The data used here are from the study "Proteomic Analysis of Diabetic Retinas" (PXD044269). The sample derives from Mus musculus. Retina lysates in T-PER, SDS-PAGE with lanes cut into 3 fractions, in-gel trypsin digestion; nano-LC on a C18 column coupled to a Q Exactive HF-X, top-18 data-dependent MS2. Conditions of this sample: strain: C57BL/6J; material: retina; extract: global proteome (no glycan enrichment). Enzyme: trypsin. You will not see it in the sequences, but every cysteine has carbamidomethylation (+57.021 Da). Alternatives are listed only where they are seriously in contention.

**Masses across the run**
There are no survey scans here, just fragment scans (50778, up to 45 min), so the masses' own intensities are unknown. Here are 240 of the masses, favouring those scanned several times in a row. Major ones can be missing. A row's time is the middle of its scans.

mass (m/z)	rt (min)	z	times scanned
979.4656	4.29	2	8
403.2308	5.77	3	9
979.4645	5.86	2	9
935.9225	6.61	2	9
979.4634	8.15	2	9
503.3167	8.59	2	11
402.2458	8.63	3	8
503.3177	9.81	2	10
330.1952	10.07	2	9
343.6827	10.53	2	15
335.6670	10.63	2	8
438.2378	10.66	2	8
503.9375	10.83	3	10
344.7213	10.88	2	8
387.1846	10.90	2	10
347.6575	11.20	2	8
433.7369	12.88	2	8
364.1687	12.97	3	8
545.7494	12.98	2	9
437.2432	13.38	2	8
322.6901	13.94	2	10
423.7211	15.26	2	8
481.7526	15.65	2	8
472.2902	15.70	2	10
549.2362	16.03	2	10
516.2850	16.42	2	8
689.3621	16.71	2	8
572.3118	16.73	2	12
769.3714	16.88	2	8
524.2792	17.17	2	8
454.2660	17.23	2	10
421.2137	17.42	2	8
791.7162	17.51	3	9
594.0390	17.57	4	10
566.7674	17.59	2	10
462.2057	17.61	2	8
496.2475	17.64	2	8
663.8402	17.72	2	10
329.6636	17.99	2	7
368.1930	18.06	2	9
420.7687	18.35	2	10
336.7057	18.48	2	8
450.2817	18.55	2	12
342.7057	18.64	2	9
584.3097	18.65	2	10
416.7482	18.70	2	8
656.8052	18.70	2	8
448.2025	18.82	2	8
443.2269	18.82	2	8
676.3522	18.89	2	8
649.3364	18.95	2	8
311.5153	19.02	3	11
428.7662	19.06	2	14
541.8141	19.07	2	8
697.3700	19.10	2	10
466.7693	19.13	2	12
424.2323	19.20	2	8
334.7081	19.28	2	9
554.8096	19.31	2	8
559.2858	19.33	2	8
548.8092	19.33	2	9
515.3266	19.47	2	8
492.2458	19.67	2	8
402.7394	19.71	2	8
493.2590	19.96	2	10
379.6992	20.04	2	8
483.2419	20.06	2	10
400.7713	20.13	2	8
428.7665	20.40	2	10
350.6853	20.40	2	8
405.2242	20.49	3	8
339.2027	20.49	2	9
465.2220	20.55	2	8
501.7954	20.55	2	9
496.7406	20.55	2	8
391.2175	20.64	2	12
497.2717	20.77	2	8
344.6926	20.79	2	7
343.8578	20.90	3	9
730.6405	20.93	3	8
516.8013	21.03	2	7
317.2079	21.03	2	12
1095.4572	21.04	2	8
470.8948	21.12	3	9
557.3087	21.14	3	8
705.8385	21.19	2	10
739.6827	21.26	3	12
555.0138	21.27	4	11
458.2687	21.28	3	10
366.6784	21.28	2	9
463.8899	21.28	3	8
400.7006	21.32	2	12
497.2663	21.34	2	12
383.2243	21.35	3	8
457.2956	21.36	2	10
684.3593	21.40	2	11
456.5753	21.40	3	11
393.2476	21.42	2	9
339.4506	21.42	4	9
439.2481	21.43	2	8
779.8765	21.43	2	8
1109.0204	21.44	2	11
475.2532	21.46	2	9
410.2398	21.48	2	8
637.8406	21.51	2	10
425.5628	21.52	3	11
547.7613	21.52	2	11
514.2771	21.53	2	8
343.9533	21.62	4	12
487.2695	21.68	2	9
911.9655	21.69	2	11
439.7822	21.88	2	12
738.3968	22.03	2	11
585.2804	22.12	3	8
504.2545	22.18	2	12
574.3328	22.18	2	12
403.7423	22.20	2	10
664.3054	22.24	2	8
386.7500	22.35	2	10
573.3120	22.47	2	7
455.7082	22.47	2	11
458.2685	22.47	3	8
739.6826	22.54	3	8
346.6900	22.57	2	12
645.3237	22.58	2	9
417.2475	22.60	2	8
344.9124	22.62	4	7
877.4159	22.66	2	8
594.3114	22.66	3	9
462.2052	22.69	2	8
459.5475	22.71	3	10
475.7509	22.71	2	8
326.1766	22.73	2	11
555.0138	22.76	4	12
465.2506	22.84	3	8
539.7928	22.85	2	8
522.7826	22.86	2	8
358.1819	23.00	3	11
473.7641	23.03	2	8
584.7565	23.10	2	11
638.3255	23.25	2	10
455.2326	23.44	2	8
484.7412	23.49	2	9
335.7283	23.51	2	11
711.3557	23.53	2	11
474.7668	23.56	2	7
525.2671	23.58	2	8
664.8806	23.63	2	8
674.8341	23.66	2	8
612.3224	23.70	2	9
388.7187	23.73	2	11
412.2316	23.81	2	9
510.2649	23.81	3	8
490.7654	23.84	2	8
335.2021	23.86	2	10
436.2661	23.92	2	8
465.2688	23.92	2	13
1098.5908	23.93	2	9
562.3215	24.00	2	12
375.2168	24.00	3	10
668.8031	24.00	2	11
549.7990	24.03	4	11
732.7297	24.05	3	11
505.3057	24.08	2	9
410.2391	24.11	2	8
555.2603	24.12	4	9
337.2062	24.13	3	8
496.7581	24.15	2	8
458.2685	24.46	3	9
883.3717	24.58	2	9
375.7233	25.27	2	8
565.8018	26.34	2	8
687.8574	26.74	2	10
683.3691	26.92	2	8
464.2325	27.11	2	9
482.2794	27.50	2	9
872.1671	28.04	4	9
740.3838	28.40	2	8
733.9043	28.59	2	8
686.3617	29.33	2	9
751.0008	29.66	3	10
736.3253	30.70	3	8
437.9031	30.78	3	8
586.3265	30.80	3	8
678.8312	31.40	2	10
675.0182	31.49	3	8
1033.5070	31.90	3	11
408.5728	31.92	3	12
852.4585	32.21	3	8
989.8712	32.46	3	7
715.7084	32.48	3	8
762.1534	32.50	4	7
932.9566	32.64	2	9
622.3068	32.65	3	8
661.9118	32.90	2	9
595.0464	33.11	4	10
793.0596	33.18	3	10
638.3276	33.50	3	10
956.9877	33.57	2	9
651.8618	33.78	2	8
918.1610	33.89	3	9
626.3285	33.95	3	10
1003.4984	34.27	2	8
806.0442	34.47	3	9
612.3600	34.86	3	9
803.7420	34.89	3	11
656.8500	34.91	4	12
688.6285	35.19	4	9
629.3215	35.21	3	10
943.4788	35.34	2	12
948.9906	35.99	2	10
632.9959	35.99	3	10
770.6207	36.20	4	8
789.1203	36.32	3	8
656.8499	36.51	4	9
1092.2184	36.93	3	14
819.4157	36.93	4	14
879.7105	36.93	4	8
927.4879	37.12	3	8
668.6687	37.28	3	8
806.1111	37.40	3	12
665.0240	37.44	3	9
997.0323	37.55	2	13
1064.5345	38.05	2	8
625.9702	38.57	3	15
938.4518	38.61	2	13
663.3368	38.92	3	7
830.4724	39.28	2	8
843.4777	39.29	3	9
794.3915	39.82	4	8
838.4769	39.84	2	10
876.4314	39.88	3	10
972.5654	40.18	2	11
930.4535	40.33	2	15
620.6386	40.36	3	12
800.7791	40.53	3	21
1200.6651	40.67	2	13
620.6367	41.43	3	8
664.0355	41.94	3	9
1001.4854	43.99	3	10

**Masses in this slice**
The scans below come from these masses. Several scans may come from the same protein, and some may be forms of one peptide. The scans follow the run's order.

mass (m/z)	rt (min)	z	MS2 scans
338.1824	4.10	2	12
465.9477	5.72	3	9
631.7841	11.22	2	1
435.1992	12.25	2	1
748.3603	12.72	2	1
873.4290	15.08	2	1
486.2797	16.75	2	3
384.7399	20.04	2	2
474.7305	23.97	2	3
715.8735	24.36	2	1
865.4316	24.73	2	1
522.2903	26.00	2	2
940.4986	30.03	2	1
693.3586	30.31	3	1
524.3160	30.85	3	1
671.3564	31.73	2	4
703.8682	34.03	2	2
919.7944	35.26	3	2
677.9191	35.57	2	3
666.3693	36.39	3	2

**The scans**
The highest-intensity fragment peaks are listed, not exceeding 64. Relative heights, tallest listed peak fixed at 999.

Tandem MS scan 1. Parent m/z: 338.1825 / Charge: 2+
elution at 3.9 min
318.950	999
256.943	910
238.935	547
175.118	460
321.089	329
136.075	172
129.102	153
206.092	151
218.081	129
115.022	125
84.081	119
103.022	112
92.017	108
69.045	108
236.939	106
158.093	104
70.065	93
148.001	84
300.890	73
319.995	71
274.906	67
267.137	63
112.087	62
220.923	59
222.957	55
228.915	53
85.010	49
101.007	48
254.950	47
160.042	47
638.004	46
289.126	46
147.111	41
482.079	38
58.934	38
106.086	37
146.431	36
Best match: unidentified

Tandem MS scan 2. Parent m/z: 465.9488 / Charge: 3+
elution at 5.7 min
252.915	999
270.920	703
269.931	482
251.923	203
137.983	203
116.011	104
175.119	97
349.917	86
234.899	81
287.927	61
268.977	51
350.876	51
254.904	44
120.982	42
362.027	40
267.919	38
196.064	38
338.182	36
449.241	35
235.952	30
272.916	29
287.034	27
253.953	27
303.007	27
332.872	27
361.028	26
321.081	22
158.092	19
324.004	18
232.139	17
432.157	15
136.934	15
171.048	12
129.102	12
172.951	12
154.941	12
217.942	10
Best match: none found

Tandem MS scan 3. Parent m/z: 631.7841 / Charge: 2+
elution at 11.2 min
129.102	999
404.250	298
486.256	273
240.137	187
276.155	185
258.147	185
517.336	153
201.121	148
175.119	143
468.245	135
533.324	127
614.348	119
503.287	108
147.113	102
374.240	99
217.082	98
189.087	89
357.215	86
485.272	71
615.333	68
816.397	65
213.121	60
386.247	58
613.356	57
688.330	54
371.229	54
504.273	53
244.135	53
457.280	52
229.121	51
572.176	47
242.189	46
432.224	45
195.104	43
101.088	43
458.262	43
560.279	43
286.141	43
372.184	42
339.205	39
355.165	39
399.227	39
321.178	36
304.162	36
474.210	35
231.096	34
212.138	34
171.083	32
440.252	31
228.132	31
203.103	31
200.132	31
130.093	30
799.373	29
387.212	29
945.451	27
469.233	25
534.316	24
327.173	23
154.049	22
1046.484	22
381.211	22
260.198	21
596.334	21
Best match: SETEQQQQER
Estimated confidence: fairly high, 90%
Identified fragments: 175.119 y1+ | 189.087 a2+ | 217.082 b2+ | 304.162 y2+ | 432.224 y3+ | 560.279 y4+ | 688.330 y5+ | 799.373 y6-NH3+ | 816.397 y6+ | 945.451 y7+ | 1046.484 y8+

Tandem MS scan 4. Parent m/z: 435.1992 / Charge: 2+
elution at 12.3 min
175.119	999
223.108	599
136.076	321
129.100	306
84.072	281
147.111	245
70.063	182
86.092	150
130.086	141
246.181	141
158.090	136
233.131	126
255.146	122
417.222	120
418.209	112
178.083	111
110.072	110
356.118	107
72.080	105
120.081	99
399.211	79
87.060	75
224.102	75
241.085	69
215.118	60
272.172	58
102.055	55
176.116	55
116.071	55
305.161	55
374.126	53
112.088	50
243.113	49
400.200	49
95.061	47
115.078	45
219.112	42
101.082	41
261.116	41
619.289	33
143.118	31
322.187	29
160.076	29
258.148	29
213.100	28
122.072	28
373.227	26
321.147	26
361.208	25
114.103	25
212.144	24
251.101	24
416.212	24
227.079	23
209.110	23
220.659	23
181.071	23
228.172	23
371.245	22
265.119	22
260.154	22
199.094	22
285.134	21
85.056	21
Best match: SYEEDVK
Estimated confidence: fairly high, 95%
Identified fragments: 72.080 V immonium | 102.055 E immonium | 129.100 y1-H2O+ | 130.086 y1-NH3+ | 136.076 Y immonium | 147.111 y1+ | 223.108 a2+ | 246.181 y2+ | 251.101 b2+ | 361.208 y3+ | 619.289 y5+

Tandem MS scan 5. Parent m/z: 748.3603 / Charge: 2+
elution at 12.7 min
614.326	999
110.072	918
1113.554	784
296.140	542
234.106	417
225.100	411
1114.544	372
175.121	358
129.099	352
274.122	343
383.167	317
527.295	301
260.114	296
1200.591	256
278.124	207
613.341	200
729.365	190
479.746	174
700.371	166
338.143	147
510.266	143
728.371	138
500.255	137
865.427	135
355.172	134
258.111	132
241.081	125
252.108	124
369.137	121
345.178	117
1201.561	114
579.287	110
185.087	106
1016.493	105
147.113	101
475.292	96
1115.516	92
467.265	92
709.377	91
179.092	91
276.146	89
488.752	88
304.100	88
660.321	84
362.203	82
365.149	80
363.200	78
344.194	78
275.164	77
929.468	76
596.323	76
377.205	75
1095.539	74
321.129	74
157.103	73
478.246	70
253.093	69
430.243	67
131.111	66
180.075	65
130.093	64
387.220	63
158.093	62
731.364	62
Best match: GTHSPSSLDSPPASR
Estimated confidence: high, 99%
Identified fragments: 110.072 H immonium | 158.093 y1-NH3+ | 175.121 y1+ | 225.100 int(HS) | 278.124 b3-H2O+ | 296.140 b3+ | 355.172 a4+ | 383.167 b4+ | 430.243 y4+ | 510.266 y5-NH3+ | 527.295 y5+ | 596.323 y6-H2O+ | 614.326 y6+ | 660.321 y13-H2O++ | 729.365 y7+ | 929.468 y9+ | 1016.493 y10+ | 1095.539 y11-H2O+ | 1113.554 y11+ | 1200.591 y12+

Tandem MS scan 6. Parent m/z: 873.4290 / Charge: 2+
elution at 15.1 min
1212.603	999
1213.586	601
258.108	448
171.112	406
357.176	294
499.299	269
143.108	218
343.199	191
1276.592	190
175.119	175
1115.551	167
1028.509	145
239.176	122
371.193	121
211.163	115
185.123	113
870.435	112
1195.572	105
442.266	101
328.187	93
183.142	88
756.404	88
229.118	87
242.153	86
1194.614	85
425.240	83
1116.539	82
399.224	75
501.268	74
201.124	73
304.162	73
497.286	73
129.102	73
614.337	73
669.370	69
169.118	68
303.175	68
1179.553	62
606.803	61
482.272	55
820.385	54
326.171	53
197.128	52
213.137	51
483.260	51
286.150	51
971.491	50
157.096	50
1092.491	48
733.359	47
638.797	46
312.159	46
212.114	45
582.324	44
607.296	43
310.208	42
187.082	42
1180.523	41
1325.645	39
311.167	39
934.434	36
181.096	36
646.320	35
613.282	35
Best match: VAADLPSGTNSSM(+15.99)PVQR
Estimated confidence: high, 99%
Identified fragments: 171.112 b2+ | 175.119 y1+ | 242.153 b3+ | 258.108 int(AAD) | 286.150 y2-NH3+ | 303.175 y2+ | 326.171 int(DLP) | 357.176 b4+ | 371.193 int(AADL) | 482.272 y4-NH3+ | 499.299 y4+ | 606.803 y12-CH4SO++ | 638.797 y12++ | 669.370 y6-CH4SO+ | 733.359 y6+ | 820.385 y7+ | 870.435 y8-CH4SO+ | 934.434 y8+ | 971.491 y9-CH4SO+ | 1028.509 y10-CH4SO+ | 1092.491 y10+ | 1179.553 y11+ | 1276.592 y12+

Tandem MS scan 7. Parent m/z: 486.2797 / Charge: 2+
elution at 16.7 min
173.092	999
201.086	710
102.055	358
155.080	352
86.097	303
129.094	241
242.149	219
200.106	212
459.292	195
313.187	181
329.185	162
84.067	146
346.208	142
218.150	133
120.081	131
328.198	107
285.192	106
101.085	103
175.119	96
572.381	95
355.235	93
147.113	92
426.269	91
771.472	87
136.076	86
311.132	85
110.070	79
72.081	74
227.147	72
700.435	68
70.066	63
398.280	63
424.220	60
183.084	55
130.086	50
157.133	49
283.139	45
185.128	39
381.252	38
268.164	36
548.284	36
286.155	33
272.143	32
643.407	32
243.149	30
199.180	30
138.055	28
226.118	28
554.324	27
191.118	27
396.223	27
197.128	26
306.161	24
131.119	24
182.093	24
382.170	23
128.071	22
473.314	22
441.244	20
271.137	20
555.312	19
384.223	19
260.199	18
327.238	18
Best match: AEAGALLQAK
Estimated confidence: high, 99%
Identified fragments: 86.097 L/I immonium | 102.055 E immonium | 130.086 y1-NH3+ | 147.113 y1+ | 157.133 int(AL-CO) | 173.092 a2+ | 185.128 int(AL) | 201.086 b2+ | 218.150 y2+ | 242.149 int(LQ) | 311.132 b4-H2O+ | 313.187 int(LQA) | 328.198 y3-H2O+ | 329.185 y3-NH3+ | 346.208 y3+ | 355.235 int(LLQ) | 382.170 b5-H2O+ | 426.269 int(ALLQ) | 459.292 y4+ | 572.381 y5+ | 643.407 y6+ | 700.435 y7+ | 771.472 y8+

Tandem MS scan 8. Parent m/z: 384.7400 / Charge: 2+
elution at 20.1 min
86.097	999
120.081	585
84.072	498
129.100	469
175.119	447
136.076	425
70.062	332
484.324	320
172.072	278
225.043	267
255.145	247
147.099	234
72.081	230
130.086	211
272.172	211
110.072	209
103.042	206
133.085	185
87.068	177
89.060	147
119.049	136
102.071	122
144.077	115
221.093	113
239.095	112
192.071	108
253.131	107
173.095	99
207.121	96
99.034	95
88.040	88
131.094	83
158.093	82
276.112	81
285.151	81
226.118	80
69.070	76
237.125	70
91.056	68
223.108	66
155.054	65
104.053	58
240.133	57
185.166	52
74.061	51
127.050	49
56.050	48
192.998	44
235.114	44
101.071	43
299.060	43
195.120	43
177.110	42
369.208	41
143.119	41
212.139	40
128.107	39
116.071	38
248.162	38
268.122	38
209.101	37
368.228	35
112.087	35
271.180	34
Best match: NGIVLPR
Estimated confidence: fairly high, 90%
Identified fragments: 72.081 V immonium | 86.097 L/I immonium | 112.087 R-NH3 immonium | 144.077 a2+ | 158.093 y1-NH3+ | 172.072 b2+ | 175.119 y1+ | 255.145 y2-NH3+ | 272.172 y2+ | 368.228 y3-NH3+ | 484.324 y4+

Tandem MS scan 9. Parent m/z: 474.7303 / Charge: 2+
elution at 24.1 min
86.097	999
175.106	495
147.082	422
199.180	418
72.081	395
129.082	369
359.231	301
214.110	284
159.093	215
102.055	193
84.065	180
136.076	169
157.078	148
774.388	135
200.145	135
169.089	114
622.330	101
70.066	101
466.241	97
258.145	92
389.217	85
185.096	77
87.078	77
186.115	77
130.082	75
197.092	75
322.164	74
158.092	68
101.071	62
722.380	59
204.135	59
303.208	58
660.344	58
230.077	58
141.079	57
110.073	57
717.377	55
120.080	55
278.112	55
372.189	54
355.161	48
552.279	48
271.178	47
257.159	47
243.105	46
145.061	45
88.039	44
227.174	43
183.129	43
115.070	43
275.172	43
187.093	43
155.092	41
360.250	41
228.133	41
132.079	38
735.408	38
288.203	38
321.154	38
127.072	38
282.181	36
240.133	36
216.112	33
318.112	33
Best match: SSGGWDALR
Estimated confidence: high, 99%
Identified fragments: 86.097 L/I immonium | 88.039 D immonium | 158.092 y1-NH3+ | 159.093 W immonium | 271.178 y2-NH3+ | 288.203 y2+ | 322.164 y5-NH3++ | 660.344 y5+ | 717.377 y6+ | 774.388 y7+

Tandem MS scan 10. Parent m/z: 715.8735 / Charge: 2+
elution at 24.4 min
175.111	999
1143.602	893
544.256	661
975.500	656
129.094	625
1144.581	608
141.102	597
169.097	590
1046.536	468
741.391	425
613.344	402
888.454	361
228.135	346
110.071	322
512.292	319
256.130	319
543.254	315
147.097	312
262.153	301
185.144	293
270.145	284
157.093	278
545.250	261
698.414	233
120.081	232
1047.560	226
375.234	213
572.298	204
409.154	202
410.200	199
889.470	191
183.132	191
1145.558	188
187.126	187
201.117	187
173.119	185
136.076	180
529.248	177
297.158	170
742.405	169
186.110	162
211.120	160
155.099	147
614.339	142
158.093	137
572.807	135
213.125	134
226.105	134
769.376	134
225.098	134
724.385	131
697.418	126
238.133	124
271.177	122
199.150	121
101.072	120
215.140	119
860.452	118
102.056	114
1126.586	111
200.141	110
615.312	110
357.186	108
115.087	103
Best match: SSLPASFQTHISR
Estimated confidence: high, 99%
Identified fragments: 101.072 Q immonium | 110.071 H immonium | 120.081 F immonium | 158.093 y1-NH3+ | 256.130 int(PAS) | 262.153 y2+ | 270.145 b3-H2O+ | 375.234 y3+ | 512.292 y4+ | 572.298 y10++ | 613.344 y5+ | 724.385 y6-NH3+ | 741.391 y6+ | 888.454 y7+ | 975.500 y8+ | 1046.536 y9+ | 1126.586 y10-NH3+ | 1143.602 y10+

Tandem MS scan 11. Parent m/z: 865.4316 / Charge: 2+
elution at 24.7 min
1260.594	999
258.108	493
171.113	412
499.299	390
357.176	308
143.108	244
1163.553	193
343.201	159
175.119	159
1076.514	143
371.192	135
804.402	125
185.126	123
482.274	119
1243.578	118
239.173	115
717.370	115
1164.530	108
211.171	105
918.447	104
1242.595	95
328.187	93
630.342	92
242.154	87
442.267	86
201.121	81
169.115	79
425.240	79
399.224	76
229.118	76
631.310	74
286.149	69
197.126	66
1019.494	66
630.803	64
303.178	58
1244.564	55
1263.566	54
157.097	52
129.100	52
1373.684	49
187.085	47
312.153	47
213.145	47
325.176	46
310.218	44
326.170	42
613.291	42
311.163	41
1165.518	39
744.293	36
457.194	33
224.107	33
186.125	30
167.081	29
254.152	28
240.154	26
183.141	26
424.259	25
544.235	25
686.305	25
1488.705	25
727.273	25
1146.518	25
Against scan 6, this peptide measures about 15.99 Da lighter. The peaks in common include scan 6's b2+, b4+, y1+, y2+ and y4+. Moved by the same mass: scan 6's y6+ to 717.370, y7+ to 804.402, y8+ to 918.447, y10+ to 1076.514, y11+ to 1163.553.
Best match: VAADLPSGTNSSMPVQR
Estimated confidence: high, 99%
Identified fragments: 171.113 b2+ | 175.119 y1+ | 229.118 int(DL) | 258.108 int(AAD) | 286.149 y2-NH3+ | 303.178 y2+ | 326.170 int(DLP) | 357.176 b4+ | 371.192 int(AADL) | 482.274 y4-NH3+ | 499.299 y4+ | 544.235 int(PSGTNS) | 630.342 y5+ | 630.803 y12++ | 631.310 y12++ isotope | 717.370 y6+ | 804.402 y7+ | 918.447 y8+ | 1019.494 y9+ | 1076.514 y10+ | 1146.518 y11-NH3+ | 1163.553 y11+ | 1242.595 y12-H2O+ | 1243.578 y12-NH3+ | 1260.594 y12+ | 1373.684 y13+ | 1488.705 y14+

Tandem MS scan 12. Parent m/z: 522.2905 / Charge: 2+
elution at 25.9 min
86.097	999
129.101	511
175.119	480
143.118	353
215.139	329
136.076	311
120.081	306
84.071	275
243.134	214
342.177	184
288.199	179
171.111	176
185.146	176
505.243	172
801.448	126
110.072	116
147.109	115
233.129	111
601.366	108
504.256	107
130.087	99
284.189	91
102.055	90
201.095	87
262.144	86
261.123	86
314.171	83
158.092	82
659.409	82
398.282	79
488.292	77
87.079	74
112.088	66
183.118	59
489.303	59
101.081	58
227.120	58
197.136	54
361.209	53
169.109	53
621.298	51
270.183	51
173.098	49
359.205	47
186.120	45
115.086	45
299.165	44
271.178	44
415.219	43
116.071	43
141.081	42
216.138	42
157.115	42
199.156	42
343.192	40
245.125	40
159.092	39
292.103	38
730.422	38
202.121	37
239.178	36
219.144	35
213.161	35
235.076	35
Best match: LEAELAEIR
Estimated confidence: high, 99%
Identified fragments: 86.097 L/I immonium | 102.055 E immonium | 112.088 R-NH3 immonium | 158.092 y1-NH3+ | 175.119 y1+ | 215.139 a2+ | 243.134 b2+ | 271.178 y2-NH3+ | 314.171 b3+ | 601.366 y5+ | 801.448 y7+

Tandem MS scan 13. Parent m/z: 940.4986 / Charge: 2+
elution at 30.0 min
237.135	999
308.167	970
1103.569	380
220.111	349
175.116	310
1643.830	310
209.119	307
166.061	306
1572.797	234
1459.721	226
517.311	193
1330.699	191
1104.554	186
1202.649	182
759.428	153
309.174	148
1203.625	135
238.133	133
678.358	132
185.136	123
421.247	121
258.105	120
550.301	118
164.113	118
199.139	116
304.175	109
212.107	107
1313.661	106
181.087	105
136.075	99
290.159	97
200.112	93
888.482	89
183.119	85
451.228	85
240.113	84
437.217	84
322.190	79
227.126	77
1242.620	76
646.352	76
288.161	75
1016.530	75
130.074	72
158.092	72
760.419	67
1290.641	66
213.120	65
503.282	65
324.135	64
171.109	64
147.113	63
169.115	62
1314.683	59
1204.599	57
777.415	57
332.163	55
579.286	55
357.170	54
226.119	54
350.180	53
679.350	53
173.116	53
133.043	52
Best match: VHALEQVSQELETQLR
Estimated confidence: high, 99%
Identified fragments: 158.092 y1-NH3+ | 175.116 y1+ | 237.135 b2+ | 290.159 b3-H2O+ | 308.167 b3+ | 322.190 int(HAL) | 451.228 int(HALE) | 517.311 y4+ | 550.301 b5+ | 646.352 y5+ | 678.358 b6+ | 759.428 y6+ | 777.415 b7+ | 888.482 y7+ | 1016.530 y8+ | 1103.569 y9+ | 1104.554 b10-NH3+ | 1202.649 y10+ | 1313.661 y11-NH3+ | 1330.699 y11+ | 1459.721 y12+ | 1572.797 y13+ | 1643.830 y14+

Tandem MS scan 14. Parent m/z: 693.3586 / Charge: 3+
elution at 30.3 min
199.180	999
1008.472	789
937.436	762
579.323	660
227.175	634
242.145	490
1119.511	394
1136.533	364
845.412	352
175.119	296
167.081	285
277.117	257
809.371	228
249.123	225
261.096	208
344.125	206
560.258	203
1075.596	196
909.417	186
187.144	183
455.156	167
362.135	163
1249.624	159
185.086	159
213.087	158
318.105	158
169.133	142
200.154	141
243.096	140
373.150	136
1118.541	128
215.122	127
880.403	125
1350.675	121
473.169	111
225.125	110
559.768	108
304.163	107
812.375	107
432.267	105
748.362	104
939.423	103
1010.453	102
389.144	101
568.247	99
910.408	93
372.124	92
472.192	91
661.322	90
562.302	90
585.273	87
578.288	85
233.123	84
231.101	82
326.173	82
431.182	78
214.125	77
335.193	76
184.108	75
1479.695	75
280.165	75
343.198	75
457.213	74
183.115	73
Best match: LLLQMETIQAGADDFKER
Estimated confidence: high, 99%
Identified fragments: 175.119 y1+ | 199.180 a2+ | 227.175 b2+ | 304.163 y2+ | 343.198 int(TIQ) | 344.125 int(MET-H2O) | 362.135 int(MET) | 559.768 y10-H2O++ | 560.258 y10-NH3++ | 562.302 y4-NH3+ | 579.323 y4+ | 809.371 y6+ | 880.403 y7+ | 937.436 y8+ | 1008.472 y9+ | 1118.541 y10-H2O+ | 1119.511 y10-NH3+ | 1136.533 y10+ | 1249.624 y11+ | 1350.675 y12+ | 1479.695 y13+

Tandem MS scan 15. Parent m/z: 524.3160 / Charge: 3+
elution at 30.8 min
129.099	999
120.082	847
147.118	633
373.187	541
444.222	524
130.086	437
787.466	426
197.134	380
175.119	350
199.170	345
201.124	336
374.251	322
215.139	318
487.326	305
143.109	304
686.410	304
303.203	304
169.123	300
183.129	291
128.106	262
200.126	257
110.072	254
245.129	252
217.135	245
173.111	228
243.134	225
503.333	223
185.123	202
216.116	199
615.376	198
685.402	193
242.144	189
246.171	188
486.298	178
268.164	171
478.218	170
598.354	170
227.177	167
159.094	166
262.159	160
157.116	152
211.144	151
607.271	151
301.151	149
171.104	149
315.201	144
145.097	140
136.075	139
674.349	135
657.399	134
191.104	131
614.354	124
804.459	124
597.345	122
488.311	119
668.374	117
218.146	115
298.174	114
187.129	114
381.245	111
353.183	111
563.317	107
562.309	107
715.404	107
Best match: KLPFQAVTAQLAGVK
Estimated confidence: high, 99%
Identified fragments: 120.082 F immonium | 130.086 y1-NH3+ | 301.151 int(TAQ) | 303.203 y3+ | 373.187 int(PFQ) | 444.222 int(PFQA) | 486.298 b4+ | 487.326 y5+ | 597.345 b5-NH3+ | 598.354 y6-NH3+ | 615.376 y6+ | 668.374 b6-NH3+ | 685.402 b6+ | 686.410 y7+ | 787.466 y8+

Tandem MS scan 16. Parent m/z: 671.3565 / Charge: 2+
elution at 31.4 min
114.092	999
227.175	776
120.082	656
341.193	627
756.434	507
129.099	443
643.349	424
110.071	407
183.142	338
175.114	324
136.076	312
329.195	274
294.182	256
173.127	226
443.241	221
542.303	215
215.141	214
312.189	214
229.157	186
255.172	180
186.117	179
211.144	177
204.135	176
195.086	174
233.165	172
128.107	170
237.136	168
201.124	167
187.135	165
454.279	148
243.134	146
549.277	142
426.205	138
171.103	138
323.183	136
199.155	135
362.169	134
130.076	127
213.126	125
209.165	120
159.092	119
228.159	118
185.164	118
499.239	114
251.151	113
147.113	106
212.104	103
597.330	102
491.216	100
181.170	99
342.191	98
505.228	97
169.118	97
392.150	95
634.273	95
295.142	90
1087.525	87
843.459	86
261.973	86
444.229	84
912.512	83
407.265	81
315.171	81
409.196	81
Best match: (+42.01)-VLEDSVLGPWGK
Estimated confidence: low, 45%
Identified fragments: 114.092 a1+ | 147.113 y1+ | 159.092 W immonium | 204.135 y2+ | 227.175 a2+ | 255.172 b2+ | 329.195 y6++ | 499.239 b4+ | 756.434 y7+ | 843.459 y8+ | 1087.525 y10+

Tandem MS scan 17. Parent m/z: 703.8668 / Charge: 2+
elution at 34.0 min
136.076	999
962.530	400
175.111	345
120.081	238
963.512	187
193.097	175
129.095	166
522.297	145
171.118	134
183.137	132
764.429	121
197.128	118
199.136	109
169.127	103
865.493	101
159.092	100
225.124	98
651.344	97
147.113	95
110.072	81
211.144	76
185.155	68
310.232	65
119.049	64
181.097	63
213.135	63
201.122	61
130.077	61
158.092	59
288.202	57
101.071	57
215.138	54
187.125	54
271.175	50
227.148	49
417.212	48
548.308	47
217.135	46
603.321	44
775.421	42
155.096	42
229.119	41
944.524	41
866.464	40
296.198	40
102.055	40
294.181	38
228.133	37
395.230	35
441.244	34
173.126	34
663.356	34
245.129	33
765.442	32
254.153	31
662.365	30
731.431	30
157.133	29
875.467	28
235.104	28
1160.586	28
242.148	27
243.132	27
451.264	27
Best match: (-17.03)-QLGYPTLEAYLR
Estimated confidence: high, 99%
Identified fragments: 101.071 Q immonium | 102.055 E immonium | 136.076 Y immonium | 158.092 y1-NH3+ | 197.128 a2+ | 225.124 b2+ | 254.153 a3+ | 271.175 y2-NH3+ | 288.202 y2+ | 451.264 y3+ | 522.297 y4+ | 651.344 y5+ | 764.429 y6+ | 944.524 y8-H2O+ | 962.530 y8+

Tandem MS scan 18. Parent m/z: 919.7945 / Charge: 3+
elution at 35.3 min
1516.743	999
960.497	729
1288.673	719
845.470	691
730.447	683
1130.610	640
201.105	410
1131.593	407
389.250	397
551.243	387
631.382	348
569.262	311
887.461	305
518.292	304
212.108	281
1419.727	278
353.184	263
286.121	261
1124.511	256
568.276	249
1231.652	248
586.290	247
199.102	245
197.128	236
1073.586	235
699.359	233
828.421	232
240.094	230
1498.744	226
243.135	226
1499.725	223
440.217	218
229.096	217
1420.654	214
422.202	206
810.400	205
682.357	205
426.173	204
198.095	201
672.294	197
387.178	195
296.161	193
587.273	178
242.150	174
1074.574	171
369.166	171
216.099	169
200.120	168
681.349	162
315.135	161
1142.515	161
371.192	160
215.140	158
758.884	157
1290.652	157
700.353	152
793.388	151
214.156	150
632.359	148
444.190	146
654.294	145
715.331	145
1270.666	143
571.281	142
Best match: QLAGSELEQADVPMGTGLDDVLETIR
Estimated confidence: high, 99%
Identified fragments: 197.128 int(VP) | 214.156 a2+ | 215.140 int(TI) | 216.099 int(AGS) | 242.150 b2+ | 243.135 int(EL) | 286.121 int(PMG) | 296.161 b3-NH3+ | 353.184 b4-NH3+ | 371.192 int(LEQ) | 389.250 y3+ | 440.217 b5-NH3+ | 444.190 int(PMGTG) | 518.292 y4+ | 568.276 b6-H2O+ | 569.262 b6-NH3+ | 586.290 b6+ | 631.382 y5+ | 681.349 b7-H2O+ | 699.359 b7+ | 730.447 y6+ | 758.884 y14++ | 810.400 b8-H2O+ | 828.421 b8+ | 845.470 y7+ | 960.497 y8+ | 1073.586 y9+ | 1124.511 b11-H2O+ | 1130.610 y10+ | 1142.515 b11+ | 1231.652 y11+ | 1270.666 y12-H2O+ | 1288.673 y12+ | 1419.727 y13+ | 1498.744 y14-H2O+ | 1499.725 y14-NH3+ | 1516.743 y14+

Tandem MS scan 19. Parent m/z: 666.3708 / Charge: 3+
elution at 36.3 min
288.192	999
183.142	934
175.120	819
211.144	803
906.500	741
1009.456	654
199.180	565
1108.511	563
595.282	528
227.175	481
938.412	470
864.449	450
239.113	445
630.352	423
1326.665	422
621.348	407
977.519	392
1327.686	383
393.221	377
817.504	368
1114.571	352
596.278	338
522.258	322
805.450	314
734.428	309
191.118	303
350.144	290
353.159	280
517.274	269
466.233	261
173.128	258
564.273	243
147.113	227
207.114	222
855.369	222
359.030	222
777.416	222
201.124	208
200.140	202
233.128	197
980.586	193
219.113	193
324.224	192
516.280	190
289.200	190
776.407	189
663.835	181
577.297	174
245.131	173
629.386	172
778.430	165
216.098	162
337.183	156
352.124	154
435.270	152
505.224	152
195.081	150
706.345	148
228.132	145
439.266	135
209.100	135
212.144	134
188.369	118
Best match: LSFPLLPDHATALVEAFR
Estimated confidence: fairly high, 90%
Identified fragments: 173.128 a2+ | 175.120 y1+ | 201.124 b2+ | 393.221 y3+ | 522.258 y4+ | 663.835 y12++ | 734.428 y6+ | 805.450 y7+ | 906.500 y8+ | 977.519 y9+ | 1114.571 y10+ | 1326.665 y12+

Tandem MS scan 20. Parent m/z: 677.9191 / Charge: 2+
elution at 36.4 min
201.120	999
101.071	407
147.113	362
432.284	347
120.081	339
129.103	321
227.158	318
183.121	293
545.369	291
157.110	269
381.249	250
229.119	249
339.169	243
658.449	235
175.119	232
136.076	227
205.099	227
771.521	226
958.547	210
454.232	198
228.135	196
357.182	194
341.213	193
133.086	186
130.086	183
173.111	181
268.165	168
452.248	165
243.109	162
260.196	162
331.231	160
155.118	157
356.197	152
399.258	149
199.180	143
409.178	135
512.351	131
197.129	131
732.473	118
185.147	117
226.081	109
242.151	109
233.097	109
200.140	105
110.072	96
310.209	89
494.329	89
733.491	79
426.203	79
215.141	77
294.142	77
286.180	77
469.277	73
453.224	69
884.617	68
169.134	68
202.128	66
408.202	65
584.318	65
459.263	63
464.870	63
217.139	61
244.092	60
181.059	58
Best match: not identified

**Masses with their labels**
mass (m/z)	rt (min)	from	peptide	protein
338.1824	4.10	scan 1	unknown	-
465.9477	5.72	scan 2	unknown	-
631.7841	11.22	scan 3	SETEQQQQER	Bfsp2
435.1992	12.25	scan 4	SYEEDVK	Bfsp2
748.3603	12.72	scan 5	GTHSPSSLDSPPASR	Bfsp2
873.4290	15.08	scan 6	VAADLPSGTNSSM(+15.99)PVQR	Bfsp2
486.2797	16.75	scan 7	AEAGALLQAK	Bfsp2
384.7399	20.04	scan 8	NGIVLPR	Tdrd7
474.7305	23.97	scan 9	SSGGWDALR	Bfsp2
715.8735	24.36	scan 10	SSLPASFQTHISR	Tdrd7
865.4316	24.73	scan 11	VAADLPSGTNSSMPVQR	Bfsp2
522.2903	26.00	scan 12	LEAELAEIR	Bfsp2
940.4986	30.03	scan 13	VHALEQVSQELETQLR	Bfsp2
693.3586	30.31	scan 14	LLLQMETIQAGADDFKER	Bfsp2
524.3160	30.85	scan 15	KLPFQAVTAQLAGVK	Tdrd7
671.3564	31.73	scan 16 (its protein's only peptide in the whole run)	(+42.01)-VLEDSVLGPWGK (only a guess)	Predicted gene, 49661 (A0A1L1STL9), if the peptide is right (rests on one peptide)
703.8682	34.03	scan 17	(-17.03)-QLGYPTLEAYLR	Tdrd7
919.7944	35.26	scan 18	QLAGSELEQADVPMGTGLDDVLETIR	Bfsp2
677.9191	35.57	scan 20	unknown	-
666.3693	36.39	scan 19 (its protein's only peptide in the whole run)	LSFPLLPDHATALVEAFR	Ppef2 (rests on one peptide)

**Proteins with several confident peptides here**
- Scans 3, 4, 5, 6, 7, 9, 11, 12, 13, 14 and 18: 10 peptides of Phakinin (Bfsp2, Q6NVD9). These scans cover residues 6-22, 30-44, 123-138, 147-155, 175-192, 241-247, 252-277, 289-298 and 371-389 of its 416 residues.
- Scans 8, 10, 15 and 17: 4 peptides of Tudor domain-containing protein 7 (Tdrd7, Q8K1H1). These scans cover residues 20-26, 43-54, 182-194 and 1002-1016 of its 1086 residues.